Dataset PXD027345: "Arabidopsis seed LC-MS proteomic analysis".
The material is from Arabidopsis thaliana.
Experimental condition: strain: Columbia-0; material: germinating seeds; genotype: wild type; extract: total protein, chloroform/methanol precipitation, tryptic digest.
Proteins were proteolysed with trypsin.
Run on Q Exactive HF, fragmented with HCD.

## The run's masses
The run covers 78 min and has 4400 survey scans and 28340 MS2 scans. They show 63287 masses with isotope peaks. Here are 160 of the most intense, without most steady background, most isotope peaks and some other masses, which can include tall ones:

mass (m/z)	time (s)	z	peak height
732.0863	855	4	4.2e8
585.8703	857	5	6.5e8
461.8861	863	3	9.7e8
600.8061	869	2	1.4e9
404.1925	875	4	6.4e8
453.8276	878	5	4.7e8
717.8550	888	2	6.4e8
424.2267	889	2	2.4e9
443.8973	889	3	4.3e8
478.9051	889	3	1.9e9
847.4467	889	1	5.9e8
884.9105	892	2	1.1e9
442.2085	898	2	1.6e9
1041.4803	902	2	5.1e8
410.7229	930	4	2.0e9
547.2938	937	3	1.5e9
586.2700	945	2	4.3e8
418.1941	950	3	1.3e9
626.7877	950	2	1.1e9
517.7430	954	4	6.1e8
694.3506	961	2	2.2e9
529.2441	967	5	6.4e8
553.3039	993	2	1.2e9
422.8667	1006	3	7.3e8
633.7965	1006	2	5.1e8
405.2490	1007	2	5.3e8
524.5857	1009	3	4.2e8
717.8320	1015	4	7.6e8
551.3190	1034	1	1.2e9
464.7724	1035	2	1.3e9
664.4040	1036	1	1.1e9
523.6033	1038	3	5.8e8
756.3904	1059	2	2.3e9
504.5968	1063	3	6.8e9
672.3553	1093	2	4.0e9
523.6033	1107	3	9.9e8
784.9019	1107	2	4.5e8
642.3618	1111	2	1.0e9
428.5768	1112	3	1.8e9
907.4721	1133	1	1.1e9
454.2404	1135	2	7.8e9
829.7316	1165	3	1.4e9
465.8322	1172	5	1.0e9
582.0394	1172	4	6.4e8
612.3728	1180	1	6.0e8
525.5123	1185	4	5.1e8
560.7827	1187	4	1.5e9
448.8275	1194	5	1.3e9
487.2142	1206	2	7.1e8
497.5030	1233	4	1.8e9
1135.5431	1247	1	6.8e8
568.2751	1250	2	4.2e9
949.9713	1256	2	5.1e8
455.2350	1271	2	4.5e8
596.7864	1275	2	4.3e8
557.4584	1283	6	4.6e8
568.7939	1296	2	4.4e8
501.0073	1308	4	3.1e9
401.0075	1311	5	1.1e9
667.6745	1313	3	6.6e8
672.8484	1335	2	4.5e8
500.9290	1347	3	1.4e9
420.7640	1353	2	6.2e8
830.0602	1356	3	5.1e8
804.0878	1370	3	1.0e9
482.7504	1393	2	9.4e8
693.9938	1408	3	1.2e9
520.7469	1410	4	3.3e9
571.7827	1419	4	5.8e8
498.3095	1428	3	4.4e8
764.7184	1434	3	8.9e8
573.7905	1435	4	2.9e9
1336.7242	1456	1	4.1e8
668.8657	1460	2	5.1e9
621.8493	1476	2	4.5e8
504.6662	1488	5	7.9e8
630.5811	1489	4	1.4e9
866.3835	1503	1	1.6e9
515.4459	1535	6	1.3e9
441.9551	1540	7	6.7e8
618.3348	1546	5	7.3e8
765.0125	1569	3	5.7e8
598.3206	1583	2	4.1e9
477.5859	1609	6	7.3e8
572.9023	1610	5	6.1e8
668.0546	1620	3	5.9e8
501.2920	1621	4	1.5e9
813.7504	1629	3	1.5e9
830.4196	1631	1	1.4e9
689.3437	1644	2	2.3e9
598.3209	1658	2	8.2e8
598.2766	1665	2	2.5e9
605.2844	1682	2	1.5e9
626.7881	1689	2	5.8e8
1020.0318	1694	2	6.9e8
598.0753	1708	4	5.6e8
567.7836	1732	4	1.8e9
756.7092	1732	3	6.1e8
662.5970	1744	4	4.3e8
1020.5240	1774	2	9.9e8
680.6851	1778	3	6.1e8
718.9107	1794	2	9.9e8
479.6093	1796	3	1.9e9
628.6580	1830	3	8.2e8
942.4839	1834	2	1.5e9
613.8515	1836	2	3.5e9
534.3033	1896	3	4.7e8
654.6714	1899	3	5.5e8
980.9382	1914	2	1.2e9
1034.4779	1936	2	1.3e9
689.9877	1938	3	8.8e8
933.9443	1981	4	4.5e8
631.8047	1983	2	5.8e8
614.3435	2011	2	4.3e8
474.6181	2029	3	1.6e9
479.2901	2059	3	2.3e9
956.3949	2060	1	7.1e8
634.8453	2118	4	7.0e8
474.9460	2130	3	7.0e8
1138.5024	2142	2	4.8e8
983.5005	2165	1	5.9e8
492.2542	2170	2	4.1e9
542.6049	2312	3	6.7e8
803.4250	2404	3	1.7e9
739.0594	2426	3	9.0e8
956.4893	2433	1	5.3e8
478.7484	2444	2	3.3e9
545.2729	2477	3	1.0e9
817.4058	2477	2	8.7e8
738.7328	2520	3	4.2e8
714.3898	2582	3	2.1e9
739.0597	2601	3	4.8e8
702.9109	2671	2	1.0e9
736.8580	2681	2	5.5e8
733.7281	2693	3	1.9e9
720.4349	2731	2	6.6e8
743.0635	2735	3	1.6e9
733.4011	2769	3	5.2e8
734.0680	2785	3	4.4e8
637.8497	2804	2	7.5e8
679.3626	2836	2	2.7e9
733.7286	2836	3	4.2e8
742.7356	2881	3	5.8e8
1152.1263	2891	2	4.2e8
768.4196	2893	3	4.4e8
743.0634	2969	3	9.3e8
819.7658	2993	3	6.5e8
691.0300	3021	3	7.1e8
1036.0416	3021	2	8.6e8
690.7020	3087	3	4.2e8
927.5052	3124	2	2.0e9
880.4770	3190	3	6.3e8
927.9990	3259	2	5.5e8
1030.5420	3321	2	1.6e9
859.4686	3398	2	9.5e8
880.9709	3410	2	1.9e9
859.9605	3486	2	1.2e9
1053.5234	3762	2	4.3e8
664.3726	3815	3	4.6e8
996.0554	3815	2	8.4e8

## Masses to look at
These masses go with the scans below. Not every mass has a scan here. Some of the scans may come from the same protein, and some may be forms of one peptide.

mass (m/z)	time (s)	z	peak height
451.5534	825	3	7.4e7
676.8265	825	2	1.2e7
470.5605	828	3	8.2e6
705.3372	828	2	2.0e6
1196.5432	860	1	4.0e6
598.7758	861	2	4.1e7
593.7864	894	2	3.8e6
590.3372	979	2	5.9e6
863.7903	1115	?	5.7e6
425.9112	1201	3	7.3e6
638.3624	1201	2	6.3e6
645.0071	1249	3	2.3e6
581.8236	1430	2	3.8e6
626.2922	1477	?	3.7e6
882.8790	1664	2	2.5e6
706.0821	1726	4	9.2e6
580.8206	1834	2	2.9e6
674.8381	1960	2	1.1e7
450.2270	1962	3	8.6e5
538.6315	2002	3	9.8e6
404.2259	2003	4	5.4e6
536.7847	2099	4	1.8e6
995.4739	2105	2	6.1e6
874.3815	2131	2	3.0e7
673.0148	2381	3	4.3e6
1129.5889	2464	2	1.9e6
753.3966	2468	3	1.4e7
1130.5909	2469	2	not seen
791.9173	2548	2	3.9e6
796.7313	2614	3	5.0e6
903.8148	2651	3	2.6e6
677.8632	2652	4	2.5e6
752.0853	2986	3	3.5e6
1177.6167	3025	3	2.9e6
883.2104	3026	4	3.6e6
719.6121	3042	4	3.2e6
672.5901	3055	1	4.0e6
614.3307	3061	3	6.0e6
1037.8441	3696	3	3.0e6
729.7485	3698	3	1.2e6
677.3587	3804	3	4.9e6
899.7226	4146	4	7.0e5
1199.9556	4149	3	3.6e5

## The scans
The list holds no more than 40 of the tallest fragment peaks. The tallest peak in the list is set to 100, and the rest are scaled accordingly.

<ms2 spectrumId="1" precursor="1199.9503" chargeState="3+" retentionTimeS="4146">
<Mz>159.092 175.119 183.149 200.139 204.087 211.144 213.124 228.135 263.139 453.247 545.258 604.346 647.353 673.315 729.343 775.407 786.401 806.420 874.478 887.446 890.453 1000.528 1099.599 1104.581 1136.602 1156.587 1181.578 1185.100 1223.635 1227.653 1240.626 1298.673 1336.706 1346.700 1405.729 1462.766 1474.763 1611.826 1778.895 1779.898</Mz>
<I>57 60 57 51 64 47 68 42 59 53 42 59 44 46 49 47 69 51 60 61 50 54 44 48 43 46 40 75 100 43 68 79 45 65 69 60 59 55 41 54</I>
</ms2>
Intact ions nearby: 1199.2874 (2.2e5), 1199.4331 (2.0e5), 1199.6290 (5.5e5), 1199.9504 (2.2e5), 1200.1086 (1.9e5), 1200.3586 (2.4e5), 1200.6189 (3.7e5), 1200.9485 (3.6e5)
Peak labels: y1 at 175.119 | y5 at 604.346 | y9 at 1104.581 | y11 at 1346.700 | y12 at 1474.763 | y13 at 1611.826 | y13²⁺ at 806.420 | y19²⁺ at 1156.587 | y20²⁺ at 1185.100 | y22²⁺ at 1298.673 | y24²⁺ at 1405.729 | b5 at 545.258 | b6 at 673.315 | b7 at 786.401 | b8 at 887.446 | b9 at 1000.528 | b10 at 1099.599 | b11 at 1227.653 | y21-NH3²⁺ at 1240.626 | b21-NH3²⁺ at 1181.578 | int. PL-CO at 183.149 | int. VQ-CO at 200.139 | int. PL at 211.144 | int. VQ at 228.135 | immonium W at 159.092
Best hit: SKEEAQLTIVQGPLFDEVHQELNSWISQITR as its M+2 isotope
Certainty: probable
From: Alpha-mannosidase At3g26720 (At3g26720, P94078)

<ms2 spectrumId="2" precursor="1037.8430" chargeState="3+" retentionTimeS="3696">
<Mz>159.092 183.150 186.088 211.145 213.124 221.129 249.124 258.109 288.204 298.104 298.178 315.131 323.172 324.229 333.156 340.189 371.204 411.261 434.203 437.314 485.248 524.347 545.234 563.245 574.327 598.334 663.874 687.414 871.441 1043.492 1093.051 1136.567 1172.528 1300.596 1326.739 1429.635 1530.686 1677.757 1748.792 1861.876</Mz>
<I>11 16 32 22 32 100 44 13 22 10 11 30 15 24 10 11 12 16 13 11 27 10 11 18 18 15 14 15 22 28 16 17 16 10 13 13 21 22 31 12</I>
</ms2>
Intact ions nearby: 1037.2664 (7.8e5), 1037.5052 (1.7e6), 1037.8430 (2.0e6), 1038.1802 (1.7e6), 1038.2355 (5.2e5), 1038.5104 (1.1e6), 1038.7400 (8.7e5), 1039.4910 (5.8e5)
Peak labels: y3 at 371.204 | y4 at 485.248 | y5 at 598.334 | y7 at 871.441 | y9 at 1043.492 | y10 at 1172.528 | y11 at 1300.596 | y12 at 1429.635 | y13 at 1530.686 | y14 at 1677.757 | y15 at 1748.792 | y16 at 1861.876 | y19²⁺ at 1093.051 | b2 at 249.124 | b4 at 434.203 | b5 at 563.245 | b10 at 1136.567 | b5-H2O at 545.234 | a2 at 221.129 | int. PL-CO at 183.150 | int. GQ at 186.088 | int. PL at 211.145 | int. QE at 258.109 | int. SPL at 298.178 | int. GQE at 315.131 | int. PLL at 324.229 | int. FGQ at 333.156 | int. SPLL at 411.261 | int. PLLI at 437.314 | immonium W at 159.092
Best hit: TFGQEIYSPLLIAFTEQEGDSWINSHK as its M+1 isotope
Certainty: secure
From: Alpha-mannosidase At3g26720 (At3g26720, P94078)

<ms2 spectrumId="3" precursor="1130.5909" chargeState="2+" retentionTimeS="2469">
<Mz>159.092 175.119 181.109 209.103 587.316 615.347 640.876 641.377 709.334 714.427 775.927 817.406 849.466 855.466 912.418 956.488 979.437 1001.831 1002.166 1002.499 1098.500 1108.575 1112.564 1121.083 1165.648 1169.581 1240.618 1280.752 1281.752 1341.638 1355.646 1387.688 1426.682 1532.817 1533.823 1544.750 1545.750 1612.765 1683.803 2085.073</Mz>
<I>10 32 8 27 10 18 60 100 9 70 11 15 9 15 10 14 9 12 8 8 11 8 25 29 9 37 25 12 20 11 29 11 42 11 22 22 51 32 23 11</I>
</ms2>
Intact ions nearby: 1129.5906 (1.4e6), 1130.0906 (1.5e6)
Peak labels: y1 at 175.119 | y7 at 714.427 | y12 at 1280.752 | y12²⁺ at 640.876 | b7 at 709.334 | b15 at 1544.750 | y15-NH3 at 1532.817 | prec-NH3²⁺ at 1121.083 | y12²⁺ M+1 at 641.377 | y12 M+1 at 1281.752 | y15-NH3 M+1 at 1533.823 | b15 M+1 at 1545.750
Best hit: GGFVSNFPGDVPRVDGQLAVAR as its M+2 isotope
Certainty: uncertain
From: Probable protein phosphatase 2C 39 (At3g15260, Q9LDA7), if the peptide is right

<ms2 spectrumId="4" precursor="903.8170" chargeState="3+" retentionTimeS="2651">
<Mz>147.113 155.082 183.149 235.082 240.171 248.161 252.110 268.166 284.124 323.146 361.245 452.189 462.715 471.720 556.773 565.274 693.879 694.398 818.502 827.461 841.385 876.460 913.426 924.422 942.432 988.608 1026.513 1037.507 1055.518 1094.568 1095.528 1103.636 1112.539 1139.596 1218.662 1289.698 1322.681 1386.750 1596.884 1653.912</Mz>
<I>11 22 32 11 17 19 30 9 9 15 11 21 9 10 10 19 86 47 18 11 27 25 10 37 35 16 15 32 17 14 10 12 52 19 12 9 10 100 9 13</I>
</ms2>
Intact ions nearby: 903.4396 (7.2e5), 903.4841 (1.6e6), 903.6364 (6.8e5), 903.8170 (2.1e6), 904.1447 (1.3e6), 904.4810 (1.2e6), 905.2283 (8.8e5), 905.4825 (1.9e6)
Peak labels: y1 at 147.113 | y2 at 248.161 | y3 at 361.245 | y7 at 818.502 | y9 at 988.608 | y10 at 1103.636 | y11 at 1218.662 | y12 at 1289.698 | y13 at 1386.750 | y13²⁺ at 693.879 | y15 at 1596.884 | y16 at 1653.912 | y16²⁺ at 827.461 | b2 at 252.110 | b3 at 323.146 | b4 at 452.189 | b5 at 565.274 | b7 at 841.385 | b8 at 942.432 | b8²⁺ at 471.720 | b9 at 1055.518 | b10 at 1112.539 | b10²⁺ at 556.773 | b12 at 1322.681 | b2-NH3 at 235.082 | b8-H2O at 924.422 | b8-H2O²⁺ at 462.715 | b9-H2O at 1037.507 | int. GP at 155.082 | int. IGP at 268.166 | int. PAD at 284.124
Best hit: NHAEIEFTIGPIPADDGISKEIITK as its M+1 isotope
Certainty: secure
From: Alpha-mannosidase At3g26720 (At3g26720, P94078)

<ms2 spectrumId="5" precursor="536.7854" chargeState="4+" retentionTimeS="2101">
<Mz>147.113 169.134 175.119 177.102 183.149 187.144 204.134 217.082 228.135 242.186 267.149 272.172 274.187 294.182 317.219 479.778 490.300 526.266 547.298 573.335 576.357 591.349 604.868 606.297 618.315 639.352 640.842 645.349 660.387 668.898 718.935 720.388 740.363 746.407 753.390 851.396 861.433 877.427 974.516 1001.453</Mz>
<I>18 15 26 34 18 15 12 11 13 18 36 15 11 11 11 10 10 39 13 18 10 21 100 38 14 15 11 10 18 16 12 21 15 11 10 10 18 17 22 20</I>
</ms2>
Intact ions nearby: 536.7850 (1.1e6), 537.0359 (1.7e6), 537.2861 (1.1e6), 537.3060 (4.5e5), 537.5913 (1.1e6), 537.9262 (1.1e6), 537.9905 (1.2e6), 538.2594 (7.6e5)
Peak labels: y1 at 147.113 | y2 at 204.134 | y3 at 317.219 | y6 at 618.315 | y7 at 746.407 | y8 at 861.433 | y9 at 974.516 | y12²⁺ at 645.349 | y14²⁺ at 753.390 | b4 at 526.266 | b5 at 639.352
Best hit: KAYYITDTTILDKADDLGK
Certainty: secure
From: Probable protein phosphatase 2C 39 (At3g15260, Q9LDA7)

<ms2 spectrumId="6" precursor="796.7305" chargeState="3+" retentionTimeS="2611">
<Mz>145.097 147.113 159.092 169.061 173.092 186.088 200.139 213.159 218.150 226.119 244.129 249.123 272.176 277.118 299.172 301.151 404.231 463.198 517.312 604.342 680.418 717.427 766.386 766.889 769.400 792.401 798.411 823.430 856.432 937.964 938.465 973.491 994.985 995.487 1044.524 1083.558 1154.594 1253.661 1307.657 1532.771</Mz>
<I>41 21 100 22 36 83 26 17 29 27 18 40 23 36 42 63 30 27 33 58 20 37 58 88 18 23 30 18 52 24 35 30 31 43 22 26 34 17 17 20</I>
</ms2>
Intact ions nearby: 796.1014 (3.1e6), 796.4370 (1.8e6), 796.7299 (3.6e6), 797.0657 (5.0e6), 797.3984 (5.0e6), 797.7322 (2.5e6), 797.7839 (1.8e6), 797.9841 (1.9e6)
Peak labels: y1 at 147.113 | y2 at 218.150 | y3 at 404.231 | y4 at 517.312 | y9 at 1083.558 | y10 at 1154.594 | y11 at 1253.661 | y14²⁺ at 792.401 | y16²⁺ at 856.432 | y17²⁺ at 937.964 | y18²⁺ at 994.985 | y19²⁺ at 1044.524 | b2 at 173.092 | b3 at 301.151 | y2-H2O at 200.139 | a2 at 145.097 | int. AQV at 299.172 | immonium W at 159.092 | y17²⁺ M+1 at 938.465 | y18²⁺ M+1 at 995.487
Best hit: TAQVNYGASGWVAHQVSDIWAK
Certainty: secure
From: Alpha-L-fucosidase 2 (FUC95A, Q8L7W8)

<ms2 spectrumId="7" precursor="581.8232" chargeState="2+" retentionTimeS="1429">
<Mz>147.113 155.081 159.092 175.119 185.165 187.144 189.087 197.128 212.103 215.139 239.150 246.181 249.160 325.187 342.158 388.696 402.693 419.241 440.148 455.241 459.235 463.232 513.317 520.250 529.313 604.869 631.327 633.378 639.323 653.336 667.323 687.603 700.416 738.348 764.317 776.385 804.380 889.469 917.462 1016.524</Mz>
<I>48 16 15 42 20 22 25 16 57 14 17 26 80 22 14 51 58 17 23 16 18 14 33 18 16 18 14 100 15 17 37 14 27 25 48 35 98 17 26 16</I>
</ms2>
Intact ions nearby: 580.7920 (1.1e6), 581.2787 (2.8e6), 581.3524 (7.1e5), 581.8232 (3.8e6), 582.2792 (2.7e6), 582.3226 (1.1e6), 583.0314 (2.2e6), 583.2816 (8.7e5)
Peak labels: y1 at 147.113 | y2 at 246.181 | y6 at 700.416 | y7²⁺ at 419.241 | b4 at 463.232 | b5 at 520.250 | b6 at 667.323 | b7 at 804.380 | b7²⁺ at 402.693 | b8 at 917.462 | b8²⁺ at 459.235 | b9 at 1016.524 | a2 at 197.128 | a6 at 639.323 | a7 at 776.385 | a8 at 889.469 | int. HGF at 342.158 | int. GFHL at 455.241
Best hit: (pyro)-QITHGFHLVK
Certainty: secure
From: Probable protein phosphatase 2C 39 (At3g15260, Q9LDA7)

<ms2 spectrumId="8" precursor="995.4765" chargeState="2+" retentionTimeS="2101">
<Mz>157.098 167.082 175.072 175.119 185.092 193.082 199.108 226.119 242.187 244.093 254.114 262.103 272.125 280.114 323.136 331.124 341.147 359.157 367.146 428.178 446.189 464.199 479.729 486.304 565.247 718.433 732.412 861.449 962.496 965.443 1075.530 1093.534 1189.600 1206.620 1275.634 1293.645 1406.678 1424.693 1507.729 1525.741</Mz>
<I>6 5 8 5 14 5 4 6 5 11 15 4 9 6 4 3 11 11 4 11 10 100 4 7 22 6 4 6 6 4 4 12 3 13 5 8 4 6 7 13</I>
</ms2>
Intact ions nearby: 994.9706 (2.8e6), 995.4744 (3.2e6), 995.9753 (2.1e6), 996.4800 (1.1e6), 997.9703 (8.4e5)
Peak labels: y2 at 193.082 | y3 at 280.114 | y4 at 367.146 | y5 at 464.199 | y6 at 565.247 | b2 at 242.187 | b6 at 732.412 | b7 at 861.449 | b8 at 962.496 | b9 at 1093.534 | b10 at 1206.620 | b11 at 1293.645 | b12 at 1424.693 | b13 at 1525.741 | y2-H2O at 175.072 | y3-H2O at 262.103 | y5-H2O at 446.189 | b9-H2O at 1075.530 | b10-NH3 at 1189.600 | b11-H2O at 1275.634 | b12-H2O at 1406.678 | b13-H2O at 1507.729 | int. PS-CO at 157.098 | int. PS-H2O at 167.082 | int. PS at 185.092 | int. TP at 199.108 | int. PSS-H2O at 254.114 | int. PSS at 272.125 | int. QET-H2O at 341.147 | int. QET at 359.157
Best hit: IKFSQQETMLSMTPSSSS as its M+1 isotope
Certainty: secure
From: 12S seed storage protein CRD (CRD, Q9ZWA9)

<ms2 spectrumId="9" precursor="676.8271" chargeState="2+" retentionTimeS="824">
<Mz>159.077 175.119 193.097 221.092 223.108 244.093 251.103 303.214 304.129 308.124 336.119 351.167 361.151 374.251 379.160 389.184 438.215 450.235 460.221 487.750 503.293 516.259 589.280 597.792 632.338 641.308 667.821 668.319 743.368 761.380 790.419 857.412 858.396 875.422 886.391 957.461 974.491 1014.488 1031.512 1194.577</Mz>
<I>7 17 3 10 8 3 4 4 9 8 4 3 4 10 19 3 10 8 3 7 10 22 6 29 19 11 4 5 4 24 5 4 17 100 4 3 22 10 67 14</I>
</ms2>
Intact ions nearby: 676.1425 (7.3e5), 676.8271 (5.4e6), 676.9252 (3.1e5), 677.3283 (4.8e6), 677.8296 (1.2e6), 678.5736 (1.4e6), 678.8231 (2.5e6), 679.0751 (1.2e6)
Peak labels: y1 at 175.119 | y2 at 303.214 | y3 at 374.251 | y4 at 503.293 | y5 at 632.338 | y6 at 761.380 | y7 at 875.422 | y7²⁺ at 438.215 | y8 at 974.491 | y8²⁺ at 487.750 | y9 at 1031.512 | y9²⁺ at 516.259 | y10 at 1194.577 | y10²⁺ at 597.792 | y11²⁺ at 641.308 | b2 at 159.077 | b4 at 379.160 | y6-H2O at 743.368 | y7-H2O at 857.412 | y7-NH3 at 858.396 | y8-NH3 at 957.461 | y9-NH3 at 1014.488 | y10-NH3²⁺ at 589.280 | b3-H2O at 304.129 | b4-H2O at 361.151 | b5-H2O at 460.221 | a4 at 351.167 | prec-H2O²⁺ at 667.821 | prec-NH3²⁺ at 668.319 | int. YG-CO at 193.097 | int. YG at 221.092 | int. SY-CO at 223.108 | int. NE at 244.093 | int. SY at 251.103 | int. SYG at 308.124
Best hit: ASYGVNEEEAKR
Certainty: secure
From: 12S seed storage protein CRD (CRD, Q9ZWA9)

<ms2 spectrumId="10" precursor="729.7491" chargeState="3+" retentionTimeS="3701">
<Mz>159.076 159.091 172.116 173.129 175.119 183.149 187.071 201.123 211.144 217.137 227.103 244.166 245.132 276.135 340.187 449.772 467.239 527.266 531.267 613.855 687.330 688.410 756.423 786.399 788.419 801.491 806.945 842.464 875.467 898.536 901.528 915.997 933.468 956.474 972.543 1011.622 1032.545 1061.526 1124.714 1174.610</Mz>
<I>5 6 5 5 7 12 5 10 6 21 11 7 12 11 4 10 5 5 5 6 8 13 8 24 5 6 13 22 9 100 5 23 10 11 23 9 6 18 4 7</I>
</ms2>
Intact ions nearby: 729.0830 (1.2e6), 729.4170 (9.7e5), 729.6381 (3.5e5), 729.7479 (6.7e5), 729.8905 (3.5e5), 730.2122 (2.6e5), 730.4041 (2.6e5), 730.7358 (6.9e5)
Peak labels: y1 at 175.119 | y7 at 801.491 | y8 at 898.536 | y8²⁺ at 449.772 | y9 at 1011.622 | y10 at 1124.714 | b2 at 187.071 | b7 at 687.330 | b8 at 786.399 | b9 at 933.468 | b9²⁺ at 467.239 | b10 at 1061.526 | b10²⁺ at 531.267 | b11 at 1174.610 | a2 at 159.076 | int. LS-CO at 173.129 | int. LP-CO at 183.149 | int. LS at 201.123 | int. LP at 211.144 | int. FQ at 276.135
Best hit: DASGKEVVFQLLPLSEIALR as its M+2 isotope
Certainty: secure
From: Alpha-mannosidase At3g26720 (At3g26720, P94078)

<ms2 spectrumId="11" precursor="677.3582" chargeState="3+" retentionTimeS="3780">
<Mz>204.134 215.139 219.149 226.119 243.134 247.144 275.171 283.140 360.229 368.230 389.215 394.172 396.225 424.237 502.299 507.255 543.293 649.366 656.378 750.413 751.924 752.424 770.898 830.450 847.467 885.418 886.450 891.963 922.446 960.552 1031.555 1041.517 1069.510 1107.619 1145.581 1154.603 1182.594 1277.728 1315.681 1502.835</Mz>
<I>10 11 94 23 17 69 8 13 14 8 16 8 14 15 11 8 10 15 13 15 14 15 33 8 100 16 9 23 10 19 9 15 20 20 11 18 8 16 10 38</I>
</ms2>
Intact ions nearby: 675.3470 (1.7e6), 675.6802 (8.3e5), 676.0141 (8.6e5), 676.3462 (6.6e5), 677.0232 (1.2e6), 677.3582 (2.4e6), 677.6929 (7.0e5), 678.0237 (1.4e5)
Peak labels: no ion series assigned
Best hit: no confident match

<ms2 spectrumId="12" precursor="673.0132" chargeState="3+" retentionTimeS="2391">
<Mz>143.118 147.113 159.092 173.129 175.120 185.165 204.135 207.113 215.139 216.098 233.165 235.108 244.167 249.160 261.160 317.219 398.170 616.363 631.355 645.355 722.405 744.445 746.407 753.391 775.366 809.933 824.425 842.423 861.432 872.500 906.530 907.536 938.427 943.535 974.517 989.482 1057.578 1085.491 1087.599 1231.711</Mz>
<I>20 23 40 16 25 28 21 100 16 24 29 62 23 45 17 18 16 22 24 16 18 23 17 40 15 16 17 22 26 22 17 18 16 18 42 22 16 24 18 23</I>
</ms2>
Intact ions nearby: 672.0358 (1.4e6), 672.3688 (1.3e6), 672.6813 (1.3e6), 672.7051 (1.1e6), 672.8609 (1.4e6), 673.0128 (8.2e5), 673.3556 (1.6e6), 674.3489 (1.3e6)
Peak labels: y1 at 147.113 | y2 at 204.135 | y3 at 317.219 | y7 at 746.407 | y8 at 861.432 | y9 at 974.517 | y10 at 1087.599 | y12²⁺ at 645.355 | y14²⁺ at 753.391 | y15²⁺ at 809.933 | b2 at 235.108 | b3 at 398.170 | a2 at 207.113 | int. IT at 215.139
Best hit: AYYITDTTILDKADDLGK as its M+1 isotope
Certainty: secure
From: Probable protein phosphatase 2C 39 (At3g15260, Q9LDA7)

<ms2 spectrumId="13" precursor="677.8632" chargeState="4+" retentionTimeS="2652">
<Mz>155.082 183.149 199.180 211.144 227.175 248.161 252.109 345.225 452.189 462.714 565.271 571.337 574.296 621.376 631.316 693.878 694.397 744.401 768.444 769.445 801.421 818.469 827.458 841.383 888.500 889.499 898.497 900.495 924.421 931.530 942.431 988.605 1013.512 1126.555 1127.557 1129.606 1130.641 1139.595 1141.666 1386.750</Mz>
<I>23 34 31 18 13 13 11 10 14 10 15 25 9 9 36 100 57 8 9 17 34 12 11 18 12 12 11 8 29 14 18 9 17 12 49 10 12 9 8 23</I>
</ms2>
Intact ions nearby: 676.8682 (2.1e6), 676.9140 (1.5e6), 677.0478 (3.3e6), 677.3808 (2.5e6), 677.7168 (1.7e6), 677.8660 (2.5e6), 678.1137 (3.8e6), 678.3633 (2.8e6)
Peak labels: y2 at 248.161 | y9 at 988.605 | y13 at 1386.750 | y13²⁺ at 693.878 | y16²⁺ at 827.458 | b2 at 252.109 | b4 at 452.189 | b5 at 565.271 | b7 at 841.383 | b8 at 942.431 | b8-H2O at 924.421 | b8-H2O²⁺ at 462.714
Best hit: NHAEIEFTIGPIPADDGISKEIITK
Certainty: probable
From: Alpha-mannosidase At3g26720 (At3g26720, P94078)
Likely interfering peptide: KGQSVAIFGLGAVGLGAAEGAR [z=3] - y6 at 574.296 | y7 at 631.316 | y8 at 744.401 | y9 at 801.421 | b9 at 888.500 | y10 at 900.495

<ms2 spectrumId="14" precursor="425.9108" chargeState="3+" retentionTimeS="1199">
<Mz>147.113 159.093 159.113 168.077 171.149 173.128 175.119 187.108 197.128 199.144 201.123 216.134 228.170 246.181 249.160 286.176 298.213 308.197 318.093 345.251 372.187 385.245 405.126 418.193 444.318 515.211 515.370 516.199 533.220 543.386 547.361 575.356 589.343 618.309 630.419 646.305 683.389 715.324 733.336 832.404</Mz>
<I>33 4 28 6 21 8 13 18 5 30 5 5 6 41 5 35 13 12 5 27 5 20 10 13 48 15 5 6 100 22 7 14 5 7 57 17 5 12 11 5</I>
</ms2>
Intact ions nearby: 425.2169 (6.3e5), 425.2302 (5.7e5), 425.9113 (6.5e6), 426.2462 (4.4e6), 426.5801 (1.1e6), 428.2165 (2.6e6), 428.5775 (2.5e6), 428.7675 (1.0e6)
Peak labels: y1 at 147.113 | y2 at 246.181 | y3 at 345.251 | y3²⁺ at 173.128 | y4 at 444.318 | y5 at 543.386 | y6 at 630.419 | b2 at 216.134 | b4 at 418.193 | b5 at 533.220 | b6 at 646.305 | b7 at 733.336 | b8 at 832.404 | y2-H2O at 228.170 | b5-H2O at 515.211 | b5-NH3 at 516.199 | b7-H2O at 715.324 | a6 at 618.309 | int. SV-CO at 159.113 | int. VV-CO at 171.149 | int. SV at 187.108 | int. VV at 199.144 | int. IS at 201.123 | int. SVV at 286.176 | int. VVV at 298.213 | int. SDD at 318.093 | int. SVVV at 385.245 | int. SSDD at 405.126
Best hit: KSSDDISVVVVK
Certainty: secure
From: Probable protein phosphatase 2C 39 (At3g15260, Q9LDA7)

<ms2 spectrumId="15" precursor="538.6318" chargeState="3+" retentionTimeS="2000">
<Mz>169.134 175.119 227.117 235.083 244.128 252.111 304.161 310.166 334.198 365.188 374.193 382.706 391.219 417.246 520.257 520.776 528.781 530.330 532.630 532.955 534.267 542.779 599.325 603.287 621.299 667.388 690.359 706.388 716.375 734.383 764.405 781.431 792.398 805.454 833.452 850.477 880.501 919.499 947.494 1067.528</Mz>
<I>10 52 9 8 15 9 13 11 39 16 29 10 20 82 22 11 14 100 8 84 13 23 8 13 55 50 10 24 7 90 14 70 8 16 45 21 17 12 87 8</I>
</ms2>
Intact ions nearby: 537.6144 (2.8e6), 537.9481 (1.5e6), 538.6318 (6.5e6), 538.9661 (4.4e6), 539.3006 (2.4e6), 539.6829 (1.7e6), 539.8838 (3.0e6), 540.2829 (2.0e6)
Peak labels: y1 at 175.119 | y2 at 304.161 | y3 at 417.246 | y4 at 530.330 | y5 at 667.388 | y5²⁺ at 334.198 | y6 at 781.431 | y6²⁺ at 391.219 | y7 at 880.501 | b4 at 520.257 | b5 at 621.299 | b6 at 734.383 | b7 at 833.452 | b8 at 947.494 | b9²⁺ at 542.779 | b10²⁺ at 599.325 | y6-NH3 at 764.405 | y6-NH3²⁺ at 382.706 | b2-NH3 at 227.117 | b5-H2O at 603.287 | b6-H2O at 716.375 | b9-NH3 at 1067.528 | b9-NH3²⁺ at 534.267 | a6 at 706.388 | a7 at 805.454 | a8 at 919.499 | prec-H2O³⁺ at 532.630 | prec-NH3³⁺ at 532.955 | int. NH at 252.111
Best hit: SRFETLVNHLIER
Certainty: secure
From: Heat shock 70 kDa protein 10, mitochondrial (HSP70-10, Q9LDZ0)

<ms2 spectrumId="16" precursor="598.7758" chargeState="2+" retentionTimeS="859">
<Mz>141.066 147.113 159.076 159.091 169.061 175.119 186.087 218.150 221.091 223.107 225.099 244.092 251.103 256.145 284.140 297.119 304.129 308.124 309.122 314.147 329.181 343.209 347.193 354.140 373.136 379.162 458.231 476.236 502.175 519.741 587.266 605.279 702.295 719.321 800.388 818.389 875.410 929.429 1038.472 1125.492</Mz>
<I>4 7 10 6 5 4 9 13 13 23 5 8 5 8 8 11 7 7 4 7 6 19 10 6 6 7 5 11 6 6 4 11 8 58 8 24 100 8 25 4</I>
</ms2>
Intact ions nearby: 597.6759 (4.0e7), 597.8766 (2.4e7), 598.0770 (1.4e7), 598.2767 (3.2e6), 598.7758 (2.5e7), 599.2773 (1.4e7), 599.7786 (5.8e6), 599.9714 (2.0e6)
Relative to scan 9, this peptide measures about 156.10 Da lighter. Recurring here: that scan's b2 and b4. Moved by the same mass: that scan's y2 to 147.113 (y1 here), y3 to 218.150 (y2 here), y4 to 347.193 (y3 here), y5 to 476.236 (y4 here), y6 to 605.279 (y5 here).
Peak labels: y1 at 147.113 | y2 at 218.150 | y3 at 347.193 | y4 at 476.236 | y5 at 605.279 | y6 at 719.321 | y7 at 818.389 | y8 at 875.410 | y9 at 1038.472 | y9²⁺ at 519.741 | b2 at 159.076 | b4 at 379.162 | y3-H2O at 329.181 | y5-H2O at 587.266 | y6-NH3 at 702.295 | b2-H2O at 141.066 | b3-H2O at 304.129 | int. YG at 221.091 | int. SY-CO at 223.107 | int. NE at 244.092 | int. SY at 251.103 | int. SYG at 308.124 | int. NEE at 373.136 | int. NEEE at 502.175
Best hit: ASYGVNEEEAK
Certainty: secure
From: 12S seed storage protein CRD (CRD, Q9ZWA9)

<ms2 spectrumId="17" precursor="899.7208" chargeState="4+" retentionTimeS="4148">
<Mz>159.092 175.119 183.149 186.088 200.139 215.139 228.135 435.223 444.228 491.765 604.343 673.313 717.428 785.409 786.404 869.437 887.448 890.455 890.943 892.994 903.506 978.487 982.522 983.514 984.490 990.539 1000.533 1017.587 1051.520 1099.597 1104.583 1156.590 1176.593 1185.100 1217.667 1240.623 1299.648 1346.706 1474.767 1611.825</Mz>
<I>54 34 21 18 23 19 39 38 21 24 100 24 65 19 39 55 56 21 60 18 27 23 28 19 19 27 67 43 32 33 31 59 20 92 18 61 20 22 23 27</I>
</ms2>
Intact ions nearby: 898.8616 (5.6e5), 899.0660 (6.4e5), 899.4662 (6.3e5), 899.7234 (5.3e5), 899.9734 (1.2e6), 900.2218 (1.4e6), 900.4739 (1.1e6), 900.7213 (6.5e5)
Peak labels: y1 at 175.119 | y5 at 604.343 | y6 at 717.428 | y7 at 903.506 | y8 at 990.539 | y9 at 1104.583 | y10 at 1217.667 | y11 at 1346.706 | y12 at 1474.767 | y13 at 1611.825 | y17²⁺ at 1051.520 | y19²⁺ at 1156.590 | y20²⁺ at 1185.100 | b6 at 673.313 | b7 at 786.404 | b8 at 887.448 | b8²⁺ at 444.228 | b9 at 1000.533 | b10 at 1099.597 | b23³⁺ at 869.437 | y20-NH3²⁺ at 1176.593 | y21-NH3²⁺ at 1240.623 | b8-H2O²⁺ at 435.223 | b9-H2O at 982.522 | b9-NH3 at 983.514 | b9-H2O²⁺ at 491.765 | int. QG at 186.088 | int. VQ-CO at 200.139 | int. LT at 215.139 | int. VQ at 228.135 | immonium W at 159.092
Best hit: SKEEAQLTIVQGPLFDEVHQELNSWISQITR
Certainty: secure
From: Alpha-mannosidase At3g26720 (At3g26720, P94078)

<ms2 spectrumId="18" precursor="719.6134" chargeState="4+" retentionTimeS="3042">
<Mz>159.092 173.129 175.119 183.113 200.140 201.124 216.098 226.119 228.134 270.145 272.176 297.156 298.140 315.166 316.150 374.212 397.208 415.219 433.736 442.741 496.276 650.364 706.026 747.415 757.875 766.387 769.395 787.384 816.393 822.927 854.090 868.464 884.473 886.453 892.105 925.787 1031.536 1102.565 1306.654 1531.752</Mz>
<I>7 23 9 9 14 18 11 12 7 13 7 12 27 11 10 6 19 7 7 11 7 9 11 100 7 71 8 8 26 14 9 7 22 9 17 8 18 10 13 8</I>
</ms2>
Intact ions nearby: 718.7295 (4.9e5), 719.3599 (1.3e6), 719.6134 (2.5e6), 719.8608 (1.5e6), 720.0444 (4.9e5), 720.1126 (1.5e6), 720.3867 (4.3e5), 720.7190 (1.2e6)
Peak labels: no ion series assigned
Best hit: unknown

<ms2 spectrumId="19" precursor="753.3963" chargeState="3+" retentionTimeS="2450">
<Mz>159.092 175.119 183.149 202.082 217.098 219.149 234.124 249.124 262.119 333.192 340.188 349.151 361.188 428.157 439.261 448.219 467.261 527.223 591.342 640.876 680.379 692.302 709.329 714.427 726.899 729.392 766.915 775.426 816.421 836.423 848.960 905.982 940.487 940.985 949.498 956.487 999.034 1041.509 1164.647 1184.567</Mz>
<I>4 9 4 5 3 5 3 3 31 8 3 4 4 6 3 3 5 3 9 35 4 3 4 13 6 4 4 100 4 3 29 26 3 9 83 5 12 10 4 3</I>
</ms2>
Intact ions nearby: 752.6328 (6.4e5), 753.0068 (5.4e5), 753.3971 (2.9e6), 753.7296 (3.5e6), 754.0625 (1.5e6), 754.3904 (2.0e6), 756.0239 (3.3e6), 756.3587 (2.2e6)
Peak labels: y1 at 175.119 | y7 at 714.427 | y11²⁺ at 591.342 | y12²⁺ at 640.876 | y14²⁺ at 726.899 | y15²⁺ at 775.426 | y16²⁺ at 848.960 | y17²⁺ at 905.982 | y18²⁺ at 949.498 | y19²⁺ at 999.034 | b3 at 262.119 | b4 at 361.188 | b5 at 448.219 | b7 at 709.329 | y11-NH3 at 1164.647 | y15-NH3²⁺ at 766.915 | y18-H2O²⁺ at 940.487 | y18-NH3²⁺ at 940.985 | b7-NH3 at 692.302 | a3 at 234.124 | a4 at 333.192 | int. SN at 202.082 | int. SNF at 349.151
Best hit: GGFVSNFPGDVPRVDGQLAVAR
Certainty: probable
From: Probable protein phosphatase 2C 39 (At3g15260, Q9LDA7)

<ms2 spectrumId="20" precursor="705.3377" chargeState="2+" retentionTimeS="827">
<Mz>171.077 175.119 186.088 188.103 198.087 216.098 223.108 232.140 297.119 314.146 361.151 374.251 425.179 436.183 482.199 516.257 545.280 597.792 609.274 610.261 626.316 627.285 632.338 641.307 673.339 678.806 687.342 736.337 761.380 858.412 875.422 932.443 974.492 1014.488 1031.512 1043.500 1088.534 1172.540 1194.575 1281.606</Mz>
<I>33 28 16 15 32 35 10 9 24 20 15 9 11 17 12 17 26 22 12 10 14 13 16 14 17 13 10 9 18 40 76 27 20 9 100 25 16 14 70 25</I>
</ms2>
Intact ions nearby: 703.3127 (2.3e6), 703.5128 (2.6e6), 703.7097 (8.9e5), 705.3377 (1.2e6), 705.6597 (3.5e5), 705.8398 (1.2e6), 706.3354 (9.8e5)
Relative to scan 9, this peptide measures about 57.02 Da heavier. Recurring here: scan 9's y6, y7, y8, y9, y9²⁺, y10, y10²⁺ and y11²⁺. Moved by the same mass: scan 9's b2 to 216.098, b4 to 436.183.
Peak labels: y1 at 175.119 | y3 at 374.251 | y5 at 632.338 | y6 at 761.380 | y7 at 875.422 | y8 at 974.492 | y9 at 1031.512 | y9²⁺ at 516.257 | y10 at 1194.575 | y10²⁺ at 597.792 | y11 at 1281.606 | y11²⁺ at 641.307 | b2 at 216.098 | b4 at 436.183 | y9-NH3 at 1014.488 | b2-H2O at 198.087 | b3-H2O at 361.151 | b11-H2O²⁺ at 609.274 | a2 at 188.103
Best hit: (cam)-ASYGVNEEEAKR
Certainty: probable
From: 12S seed storage protein CRD (CRD, Q9ZWA9)

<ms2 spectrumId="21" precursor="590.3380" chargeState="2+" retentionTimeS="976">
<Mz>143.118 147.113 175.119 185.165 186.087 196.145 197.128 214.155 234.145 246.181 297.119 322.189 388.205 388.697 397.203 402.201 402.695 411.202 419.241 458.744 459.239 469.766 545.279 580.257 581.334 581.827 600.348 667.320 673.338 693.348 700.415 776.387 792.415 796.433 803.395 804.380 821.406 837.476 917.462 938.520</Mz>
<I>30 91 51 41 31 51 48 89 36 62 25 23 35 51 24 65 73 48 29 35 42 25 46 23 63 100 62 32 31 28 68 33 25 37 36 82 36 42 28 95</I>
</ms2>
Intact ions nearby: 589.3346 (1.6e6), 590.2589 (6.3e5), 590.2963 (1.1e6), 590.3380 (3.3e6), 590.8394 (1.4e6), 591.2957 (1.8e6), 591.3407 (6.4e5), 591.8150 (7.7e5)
Compared with scan 7, this peptide measures about 17.03 Da heavier. The peaks in common include that scan's y1, y2, y6 and y7²⁺. Moved by the same mass, divided by the ion's charge: that scan's b7 to 821.406, b7²⁺ to 411.202.
Peak labels: y1 at 147.113 | y2 at 246.181 | y6 at 700.415 | y7 at 837.476 | y7²⁺ at 419.241 | y8 at 938.520 | y8²⁺ at 469.766 | b7 at 821.406 | b7²⁺ at 411.202 | b6-NH3 at 667.320 | b7-H2O at 803.395 | b7-NH3 at 804.380 | b7-H2O²⁺ at 402.201 | b7-NH3²⁺ at 402.695 | b8-NH3 at 917.462 | b8-H2O²⁺ at 458.744 | b8-NH3²⁺ at 459.239 | a2 at 214.155 | prec-H2O²⁺ at 581.334 | prec-NH3²⁺ at 581.827
Best hit: QITHGFHLVK
Certainty: secure
From: Probable protein phosphatase 2C 39 (At3g15260, Q9LDA7)

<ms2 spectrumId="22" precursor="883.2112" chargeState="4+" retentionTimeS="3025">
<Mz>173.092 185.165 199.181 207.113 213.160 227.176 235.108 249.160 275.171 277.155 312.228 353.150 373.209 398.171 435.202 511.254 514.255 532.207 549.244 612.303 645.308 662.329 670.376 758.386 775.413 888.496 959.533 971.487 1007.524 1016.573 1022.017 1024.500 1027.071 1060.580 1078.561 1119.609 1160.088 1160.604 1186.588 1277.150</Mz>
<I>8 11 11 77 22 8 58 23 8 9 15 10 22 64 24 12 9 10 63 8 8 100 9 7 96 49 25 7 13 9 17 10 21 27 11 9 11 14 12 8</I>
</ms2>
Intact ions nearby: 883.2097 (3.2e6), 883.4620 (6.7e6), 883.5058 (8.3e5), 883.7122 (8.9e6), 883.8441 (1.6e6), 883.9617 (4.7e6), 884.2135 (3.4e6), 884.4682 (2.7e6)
Peak labels: y2 at 275.171 | y3 at 435.202 | y4 at 549.244 | y5 at 662.329 | y6 at 775.413 | y7 at 888.496 | y8 at 959.533 | y9 at 1060.580 | b2 at 235.108 | b3 at 398.171 | b4 at 511.254 | b5 at 612.303 | y5-NH3 at 645.308 | y6-NH3 at 758.386 | b9-H2O at 1024.500 | b25-H2O²⁺ at 1277.150 | a2 at 207.113 | int. TA at 173.092 | int. IL-CO at 199.181 | int. IL at 227.176 | int. YI-CO at 249.160 | int. YI at 277.155 | int. TAVT at 373.209
Best hit: AYYITDTTILDKADDLGKGGSTAVTAILINC(cam)QK
Certainty: probable
From: Probable protein phosphatase 2C 39 (At3g15260, Q9LDA7)

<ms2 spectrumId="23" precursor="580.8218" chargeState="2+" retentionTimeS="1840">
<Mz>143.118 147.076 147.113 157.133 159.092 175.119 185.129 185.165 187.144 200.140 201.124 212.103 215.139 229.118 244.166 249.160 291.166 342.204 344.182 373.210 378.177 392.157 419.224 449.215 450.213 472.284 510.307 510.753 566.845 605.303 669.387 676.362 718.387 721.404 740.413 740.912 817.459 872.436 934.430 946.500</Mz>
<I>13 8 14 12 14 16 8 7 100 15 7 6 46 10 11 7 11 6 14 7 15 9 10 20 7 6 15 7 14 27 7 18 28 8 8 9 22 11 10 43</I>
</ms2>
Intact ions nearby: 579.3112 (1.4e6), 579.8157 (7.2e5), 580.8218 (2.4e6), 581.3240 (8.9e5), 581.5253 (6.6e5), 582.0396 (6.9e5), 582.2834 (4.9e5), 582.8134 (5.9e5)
Peak labels: y1 at 147.113 | y3 at 291.166 | y4 at 419.224 | y5 at 605.303 | y6 at 718.387 | y7 at 817.459 | y8 at 946.500 | b2 at 215.139 | b3 at 344.182 | a2 at 187.144 | int. EV-CO at 201.124 | int. EV at 229.118 | int. LEV at 342.204 | immonium W at 159.092
Best hit: TLEVIWQGSK
Certainty: secure
From: Alpha-mannosidase At3g26720 (At3g26720, P94078)

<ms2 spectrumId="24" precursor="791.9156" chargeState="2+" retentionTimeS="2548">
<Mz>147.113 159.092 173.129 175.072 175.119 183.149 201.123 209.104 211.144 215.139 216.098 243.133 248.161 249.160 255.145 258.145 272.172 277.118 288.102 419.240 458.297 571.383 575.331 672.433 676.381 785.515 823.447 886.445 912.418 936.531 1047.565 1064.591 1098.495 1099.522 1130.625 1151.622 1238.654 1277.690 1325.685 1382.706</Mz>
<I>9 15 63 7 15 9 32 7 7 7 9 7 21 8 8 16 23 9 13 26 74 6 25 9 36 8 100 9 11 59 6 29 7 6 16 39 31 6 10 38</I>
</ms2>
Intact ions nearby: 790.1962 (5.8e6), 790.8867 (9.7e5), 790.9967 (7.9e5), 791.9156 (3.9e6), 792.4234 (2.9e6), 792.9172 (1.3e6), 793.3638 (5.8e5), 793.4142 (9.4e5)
Peak labels: y1 at 175.119 | y2 at 272.172 | y3 at 419.240 | y5 at 575.331 | y6 at 676.381 | y7 at 823.447 | y8 at 936.531 | y9 at 1064.591 | y10 at 1151.622 | y11 at 1238.654 | y12 at 1325.685 | y13 at 1382.706 | b2 at 201.123 | b3 at 258.145 | y2-NH3 at 255.145 | y9-NH3 at 1047.565 | a2 at 173.129 | int. SS at 175.072 | int. SQ at 216.098
Best hit: SLGSSSQIFTGVFPR
Certainty: secure
From: Alpha-mannosidase At3g26720 (At3g26720, P94078)

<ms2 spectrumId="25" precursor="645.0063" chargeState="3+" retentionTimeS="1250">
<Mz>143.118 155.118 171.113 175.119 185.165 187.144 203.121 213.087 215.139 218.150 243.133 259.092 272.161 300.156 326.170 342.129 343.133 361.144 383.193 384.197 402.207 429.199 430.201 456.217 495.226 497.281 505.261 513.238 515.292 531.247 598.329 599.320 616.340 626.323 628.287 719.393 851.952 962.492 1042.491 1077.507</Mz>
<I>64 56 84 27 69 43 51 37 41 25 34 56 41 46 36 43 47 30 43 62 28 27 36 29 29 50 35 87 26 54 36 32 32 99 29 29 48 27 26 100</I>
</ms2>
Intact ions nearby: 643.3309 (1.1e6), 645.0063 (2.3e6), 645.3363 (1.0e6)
Peak labels: y2 at 218.150 | y16²⁺ at 851.952 | a2 at 203.121
Best hit: VMSNQEAVDSIKGIKDAK
Certainty: uncertain
From: Probable protein phosphatase 2C 39 (At3g15260, Q9LDA7), if the peptide is right

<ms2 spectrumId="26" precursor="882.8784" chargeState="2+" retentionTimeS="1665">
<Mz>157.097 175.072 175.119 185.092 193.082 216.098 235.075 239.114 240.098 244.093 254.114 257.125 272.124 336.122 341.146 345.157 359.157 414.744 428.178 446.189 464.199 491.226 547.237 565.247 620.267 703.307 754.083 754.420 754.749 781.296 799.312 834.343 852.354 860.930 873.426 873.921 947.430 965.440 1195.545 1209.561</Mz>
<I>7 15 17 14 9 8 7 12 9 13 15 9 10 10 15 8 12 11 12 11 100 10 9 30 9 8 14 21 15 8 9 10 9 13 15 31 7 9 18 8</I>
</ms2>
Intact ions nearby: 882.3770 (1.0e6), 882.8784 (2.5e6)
Peak labels: y2 at 193.082 | y5 at 464.199 | y6 at 565.247 | y8 at 799.312 | b4 at 491.226 | b5 at 620.267 | b7 at 852.354 | b8 at 965.440 | y2-H2O at 175.072 | y5-H2O at 446.189 | y6-H2O at 547.237 | y8-H2O at 781.296 | b3-H2O at 345.157 | b6-H2O at 703.307 | b7-H2O at 834.343 | b8-H2O at 947.430 | int. PS-CO at 157.097 | int. PS at 185.092 | int. SQ at 216.098 | int. SM(ox) at 235.075 | int. PSS-H2O at 254.114 | int. QQ at 257.125 | int. PSS at 272.124 | int. SM(ox)T at 336.122 | int. QET-H2O at 341.146 | int. QET at 359.157
Best hit: FSQQETMLSM(ox)TPSSSS as its M+1 isotope
Certainty: probable
From: 12S seed storage protein CRD (CRD, Q9ZWA9)

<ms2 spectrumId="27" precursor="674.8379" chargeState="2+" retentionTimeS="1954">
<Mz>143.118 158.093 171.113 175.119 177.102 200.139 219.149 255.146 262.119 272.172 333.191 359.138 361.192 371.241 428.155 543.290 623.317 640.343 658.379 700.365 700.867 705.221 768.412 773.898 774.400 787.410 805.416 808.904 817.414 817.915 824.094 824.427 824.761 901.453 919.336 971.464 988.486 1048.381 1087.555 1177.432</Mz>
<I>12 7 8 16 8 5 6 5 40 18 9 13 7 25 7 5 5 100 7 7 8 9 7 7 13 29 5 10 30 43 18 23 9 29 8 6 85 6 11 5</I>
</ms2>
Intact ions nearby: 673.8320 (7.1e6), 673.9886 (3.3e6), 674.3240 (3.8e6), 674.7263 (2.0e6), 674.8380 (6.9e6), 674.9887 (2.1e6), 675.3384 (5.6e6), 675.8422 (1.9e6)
Peak labels: y1 at 175.119 | y2 at 272.172 | y3 at 371.241 | y5 at 543.290 | y6 at 640.343 | y7 at 787.410 | y8 at 901.453 | y9 at 988.486 | y10 at 1087.555 | b3 at 262.119 | y1-NH3 at 158.093 | y2-NH3 at 255.146 | y6-NH3 at 623.317 | y9-NH3 at 971.464
Best hit: GGFVSNFPGDVPR
Certainty: secure
From: Probable protein phosphatase 2C 39 (At3g15260, Q9LDA7)

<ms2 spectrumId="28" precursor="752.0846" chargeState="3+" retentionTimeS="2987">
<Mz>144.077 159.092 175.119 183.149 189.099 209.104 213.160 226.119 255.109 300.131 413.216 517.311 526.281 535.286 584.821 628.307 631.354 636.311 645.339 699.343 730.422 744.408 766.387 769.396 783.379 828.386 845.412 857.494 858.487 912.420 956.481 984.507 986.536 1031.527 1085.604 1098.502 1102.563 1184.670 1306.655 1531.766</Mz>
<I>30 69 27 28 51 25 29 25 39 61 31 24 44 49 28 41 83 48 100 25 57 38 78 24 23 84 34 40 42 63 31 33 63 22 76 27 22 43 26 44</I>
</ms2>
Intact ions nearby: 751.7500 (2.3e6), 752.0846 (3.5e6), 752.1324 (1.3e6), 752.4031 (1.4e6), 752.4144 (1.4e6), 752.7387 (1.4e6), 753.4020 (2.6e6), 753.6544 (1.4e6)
Peak labels: y1 at 175.119 | y5 at 645.339 | y6 at 744.408 | y7 at 857.494 | y8 at 986.536 | y9 at 1085.604 | y10 at 1184.670 | b6 at 628.307 | b7 at 699.343 | b8 at 828.386 | b9 at 956.481 | b10²⁺ at 535.286 | b11²⁺ at 584.821 | b10-H2O²⁺ at 526.281
Best hit: RGEAVDAEKLVVELVPMEIR as its M+1 isotope
Certainty: secure
From: Alpha-mannosidase At3g26720 (At3g26720, P94078)

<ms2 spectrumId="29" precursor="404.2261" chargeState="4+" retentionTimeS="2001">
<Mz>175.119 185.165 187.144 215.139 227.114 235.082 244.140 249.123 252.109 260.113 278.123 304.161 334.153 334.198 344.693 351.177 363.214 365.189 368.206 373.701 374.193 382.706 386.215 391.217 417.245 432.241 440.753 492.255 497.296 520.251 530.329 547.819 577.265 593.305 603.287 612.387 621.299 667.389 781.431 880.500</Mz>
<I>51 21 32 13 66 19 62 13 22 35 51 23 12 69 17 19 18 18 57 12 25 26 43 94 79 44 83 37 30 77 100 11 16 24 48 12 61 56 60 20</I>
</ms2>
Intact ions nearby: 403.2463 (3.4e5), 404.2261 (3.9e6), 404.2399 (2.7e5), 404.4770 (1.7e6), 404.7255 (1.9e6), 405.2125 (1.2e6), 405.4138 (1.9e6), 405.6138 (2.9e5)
Same neutral mass as scan 15, in a different charge state and at about the same time. Recurring here: scan 15's y2, y3, y4, y5, y5²⁺, y6, y6²⁺ and y7.
Peak labels: y1 at 175.119 | y2 at 304.161 | y3 at 417.245 | y4 at 530.329 | y5 at 667.389 | y5²⁺ at 334.198 | y6 at 781.431 | y6²⁺ at 391.217 | y7 at 880.500 | y7²⁺ at 440.753 | y8²⁺ at 497.296 | y9²⁺ at 547.819 | b2 at 244.140 | b4 at 520.251 | b5 at 621.299 | y6-NH3²⁺ at 382.706 | y7-NH3²⁺ at 432.241 | b2-NH3 at 227.114 | b5-H2O at 603.287 | a3 at 363.214 | a4 at 492.255 | a5 at 593.305 | int. TL-CO at 187.144 | int. TL at 215.139 | int. NH at 252.109 | int. VNH at 351.177
Best hit: SRFETLVNHLIER
Certainty: secure
From: Heat shock 70 kDa protein 10, mitochondrial (HSP70-10, Q9LDZ0)

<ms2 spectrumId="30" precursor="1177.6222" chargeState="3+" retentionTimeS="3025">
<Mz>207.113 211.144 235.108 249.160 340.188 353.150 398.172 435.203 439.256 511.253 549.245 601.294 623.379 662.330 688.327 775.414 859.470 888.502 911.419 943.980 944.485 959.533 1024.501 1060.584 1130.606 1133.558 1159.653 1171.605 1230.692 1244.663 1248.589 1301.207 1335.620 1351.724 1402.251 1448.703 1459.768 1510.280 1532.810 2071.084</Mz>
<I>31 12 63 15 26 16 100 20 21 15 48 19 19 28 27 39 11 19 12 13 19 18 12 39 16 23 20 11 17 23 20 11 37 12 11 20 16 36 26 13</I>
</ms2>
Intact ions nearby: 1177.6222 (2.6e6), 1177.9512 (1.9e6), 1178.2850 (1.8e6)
Peak labels: y3 at 435.203 | y4 at 549.245 | y5 at 662.330 | y6 at 775.414 | y7 at 888.502 | y8 at 959.533 | y9 at 1060.584 | y10 at 1159.653 | y11 at 1230.692 | y15 at 1532.810 | y17²⁺ at 859.470 | y22²⁺ at 1130.606 | y24²⁺ at 1244.663 | y25²⁺ at 1301.207 | y26²⁺ at 1351.724 | y27²⁺ at 1402.251 | y28²⁺ at 1459.768 | y29²⁺ at 1510.280 | b2 at 235.108 | b3 at 398.172 | b4 at 511.253 | b8-H2O at 911.419 | b9-H2O at 1024.501 | a2 at 207.113 | prec-NH3³⁺ at 1171.605
Best hit: AYYITDTTILDKADDLGKGGSTAVTAILINC(cam)QK as its M+1 isotope
Certainty: secure
From: Probable protein phosphatase 2C 39 (At3g15260, Q9LDA7)

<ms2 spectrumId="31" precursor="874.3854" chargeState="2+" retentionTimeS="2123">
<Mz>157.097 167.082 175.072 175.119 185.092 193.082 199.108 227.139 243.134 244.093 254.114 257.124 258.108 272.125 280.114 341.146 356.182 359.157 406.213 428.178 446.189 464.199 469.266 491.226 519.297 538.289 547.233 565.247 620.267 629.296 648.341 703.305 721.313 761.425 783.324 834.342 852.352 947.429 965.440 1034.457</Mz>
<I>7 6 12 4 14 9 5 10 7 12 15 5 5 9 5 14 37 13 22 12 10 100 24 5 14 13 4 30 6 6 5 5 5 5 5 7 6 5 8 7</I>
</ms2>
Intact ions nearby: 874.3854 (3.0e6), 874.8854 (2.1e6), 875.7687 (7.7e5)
Peak labels: y2 at 193.082 | y3 at 280.114 | y5 at 464.199 | y6 at 565.247 | y8 at 783.324 | b4 at 491.226 | b5 at 620.267 | b6 at 721.313 | b7 at 852.352 | b8 at 965.440 | y2-H2O at 175.072 | y5-H2O at 446.189 | y6-H2O at 547.233 | b6-H2O at 703.305 | b7-H2O at 834.342 | b8-H2O at 947.429 | b9-H2O at 1034.457 | int. PS-CO at 157.097 | int. PS-H2O at 167.082 | int. PS at 185.092 | int. TP at 199.108 | int. PSS-H2O at 254.114 | int. QQ at 257.124 | int. QE at 258.108 | int. PSS at 272.125 | int. QET-H2O at 341.146 | int. QET at 359.157
Best hit: FSQQETMLSMTPSSSS
Certainty: secure
From: 12S seed storage protein CRD (CRD, Q9ZWA9)

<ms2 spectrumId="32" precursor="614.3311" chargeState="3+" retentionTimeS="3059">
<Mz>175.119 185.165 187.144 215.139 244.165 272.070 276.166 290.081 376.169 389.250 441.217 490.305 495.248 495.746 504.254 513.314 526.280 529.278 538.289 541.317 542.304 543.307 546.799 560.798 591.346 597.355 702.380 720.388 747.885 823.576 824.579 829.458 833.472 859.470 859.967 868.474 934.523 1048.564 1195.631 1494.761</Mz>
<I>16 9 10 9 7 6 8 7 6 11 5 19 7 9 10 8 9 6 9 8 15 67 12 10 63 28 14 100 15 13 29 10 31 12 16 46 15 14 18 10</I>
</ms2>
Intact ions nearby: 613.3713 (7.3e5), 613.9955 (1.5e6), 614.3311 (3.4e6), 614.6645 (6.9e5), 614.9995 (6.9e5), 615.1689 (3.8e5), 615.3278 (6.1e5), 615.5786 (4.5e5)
Peak labels: no ion series assigned
Best hit: unknown

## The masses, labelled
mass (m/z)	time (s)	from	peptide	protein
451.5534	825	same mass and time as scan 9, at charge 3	ASYGVNEEEAKR	CRD
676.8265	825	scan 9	ASYGVNEEEAKR	CRD
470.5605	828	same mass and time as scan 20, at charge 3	(cam)-ASYGVNEEEAKR	CRD
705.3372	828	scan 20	(cam)-ASYGVNEEEAKR	CRD
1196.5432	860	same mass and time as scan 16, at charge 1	ASYGVNEEEAK	CRD
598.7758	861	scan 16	ASYGVNEEEAK	CRD
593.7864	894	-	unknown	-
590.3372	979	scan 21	QITHGFHLVK	At3g15260
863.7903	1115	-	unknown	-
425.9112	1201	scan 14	KSSDDISVVVVK	At3g15260
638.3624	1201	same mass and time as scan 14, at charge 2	KSSDDISVVVVK	At3g15260
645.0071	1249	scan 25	VMSNQEAVDSIKGIKDAK (uncertain)	At3g15260, if the peptide is right
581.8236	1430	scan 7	(pyro)-QITHGFHLVK	At3g15260
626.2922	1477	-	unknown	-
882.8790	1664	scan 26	FSQQETMLSM(ox)TPSSSS as its M+1 isotope	CRD
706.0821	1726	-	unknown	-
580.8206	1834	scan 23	TLEVIWQGSK	At3g26720
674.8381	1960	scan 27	GGFVSNFPGDVPR	At3g15260
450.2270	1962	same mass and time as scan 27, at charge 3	GGFVSNFPGDVPR	At3g15260
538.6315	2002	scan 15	SRFETLVNHLIER	HSP70-10
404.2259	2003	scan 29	SRFETLVNHLIER	HSP70-10
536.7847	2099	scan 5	KAYYITDTTILDKADDLGK	At3g15260
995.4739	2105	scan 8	IKFSQQETMLSMTPSSSS as its M+1 isotope	CRD
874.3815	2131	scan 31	FSQQETMLSMTPSSSS	CRD
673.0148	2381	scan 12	AYYITDTTILDKADDLGK as its M+1 isotope	At3g15260
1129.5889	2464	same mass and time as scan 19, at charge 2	GGFVSNFPGDVPRVDGQLAVAR	At3g15260
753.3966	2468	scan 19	GGFVSNFPGDVPRVDGQLAVAR	At3g15260
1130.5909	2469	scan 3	GGFVSNFPGDVPRVDGQLAVAR as its M+2 isotope (uncertain)	At3g15260, if the peptide is right
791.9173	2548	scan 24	SLGSSSQIFTGVFPR	At3g26720
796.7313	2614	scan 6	TAQVNYGASGWVAHQVSDIWAK	FUC95A
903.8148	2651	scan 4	NHAEIEFTIGPIPADDGISKEIITK as its M+1 isotope	At3g26720
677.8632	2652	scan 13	NHAEIEFTIGPIPADDGISKEIITK	At3g26720
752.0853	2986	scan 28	RGEAVDAEKLVVELVPMEIR as its M+1 isotope	At3g26720
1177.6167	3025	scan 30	AYYITDTTILDKADDLGKGGSTAVTAILINC(cam)QK as its M+1 isotope	At3g15260
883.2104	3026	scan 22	AYYITDTTILDKADDLGKGGSTAVTAILINC(cam)QK	At3g15260
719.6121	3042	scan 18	unknown	-
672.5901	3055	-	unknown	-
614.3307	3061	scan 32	unknown	-
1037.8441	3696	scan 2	TFGQEIYSPLLIAFTEQEGDSWINSHK as its M+1 isotope	At3g26720
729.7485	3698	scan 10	DASGKEVVFQLLPLSEIALR as its M+2 isotope	At3g26720
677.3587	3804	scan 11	unknown	-
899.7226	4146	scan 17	SKEEAQLTIVQGPLFDEVHQELNSWISQITR	At3g26720
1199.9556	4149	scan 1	SKEEAQLTIVQGPLFDEVHQELNSWISQITR as its M+2 isotope	At3g26720

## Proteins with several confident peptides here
- Scans 1, 2, 4, 10, 13, 17, 23, 24 and 28: 7 peptides of Alpha-mannosidase At3g26720 (At3g26720, P94078). These scans cover residues 208-232, 516-535, 662-692, 698-722, 854-880 and 978-997 of its 1019 residues.
- Scans 5, 7, 12, 14, 19, 21, 22, 27 and 30: 7 peptides of Probable protein phosphatase 2C 39 (At3g15260, Q9LDA7). These scans cover residues 39-48, 113-146, 185-206 and 276-287 of its 289 residues. Scans 3 and 25 may belong here too.
- Scans 8, 9, 16, 20, 26 and 31: 4 peptides of 12S seed storage protein CRD (CRD, Q9ZWA9). These scans cover residues 422-451 of its 451 residues.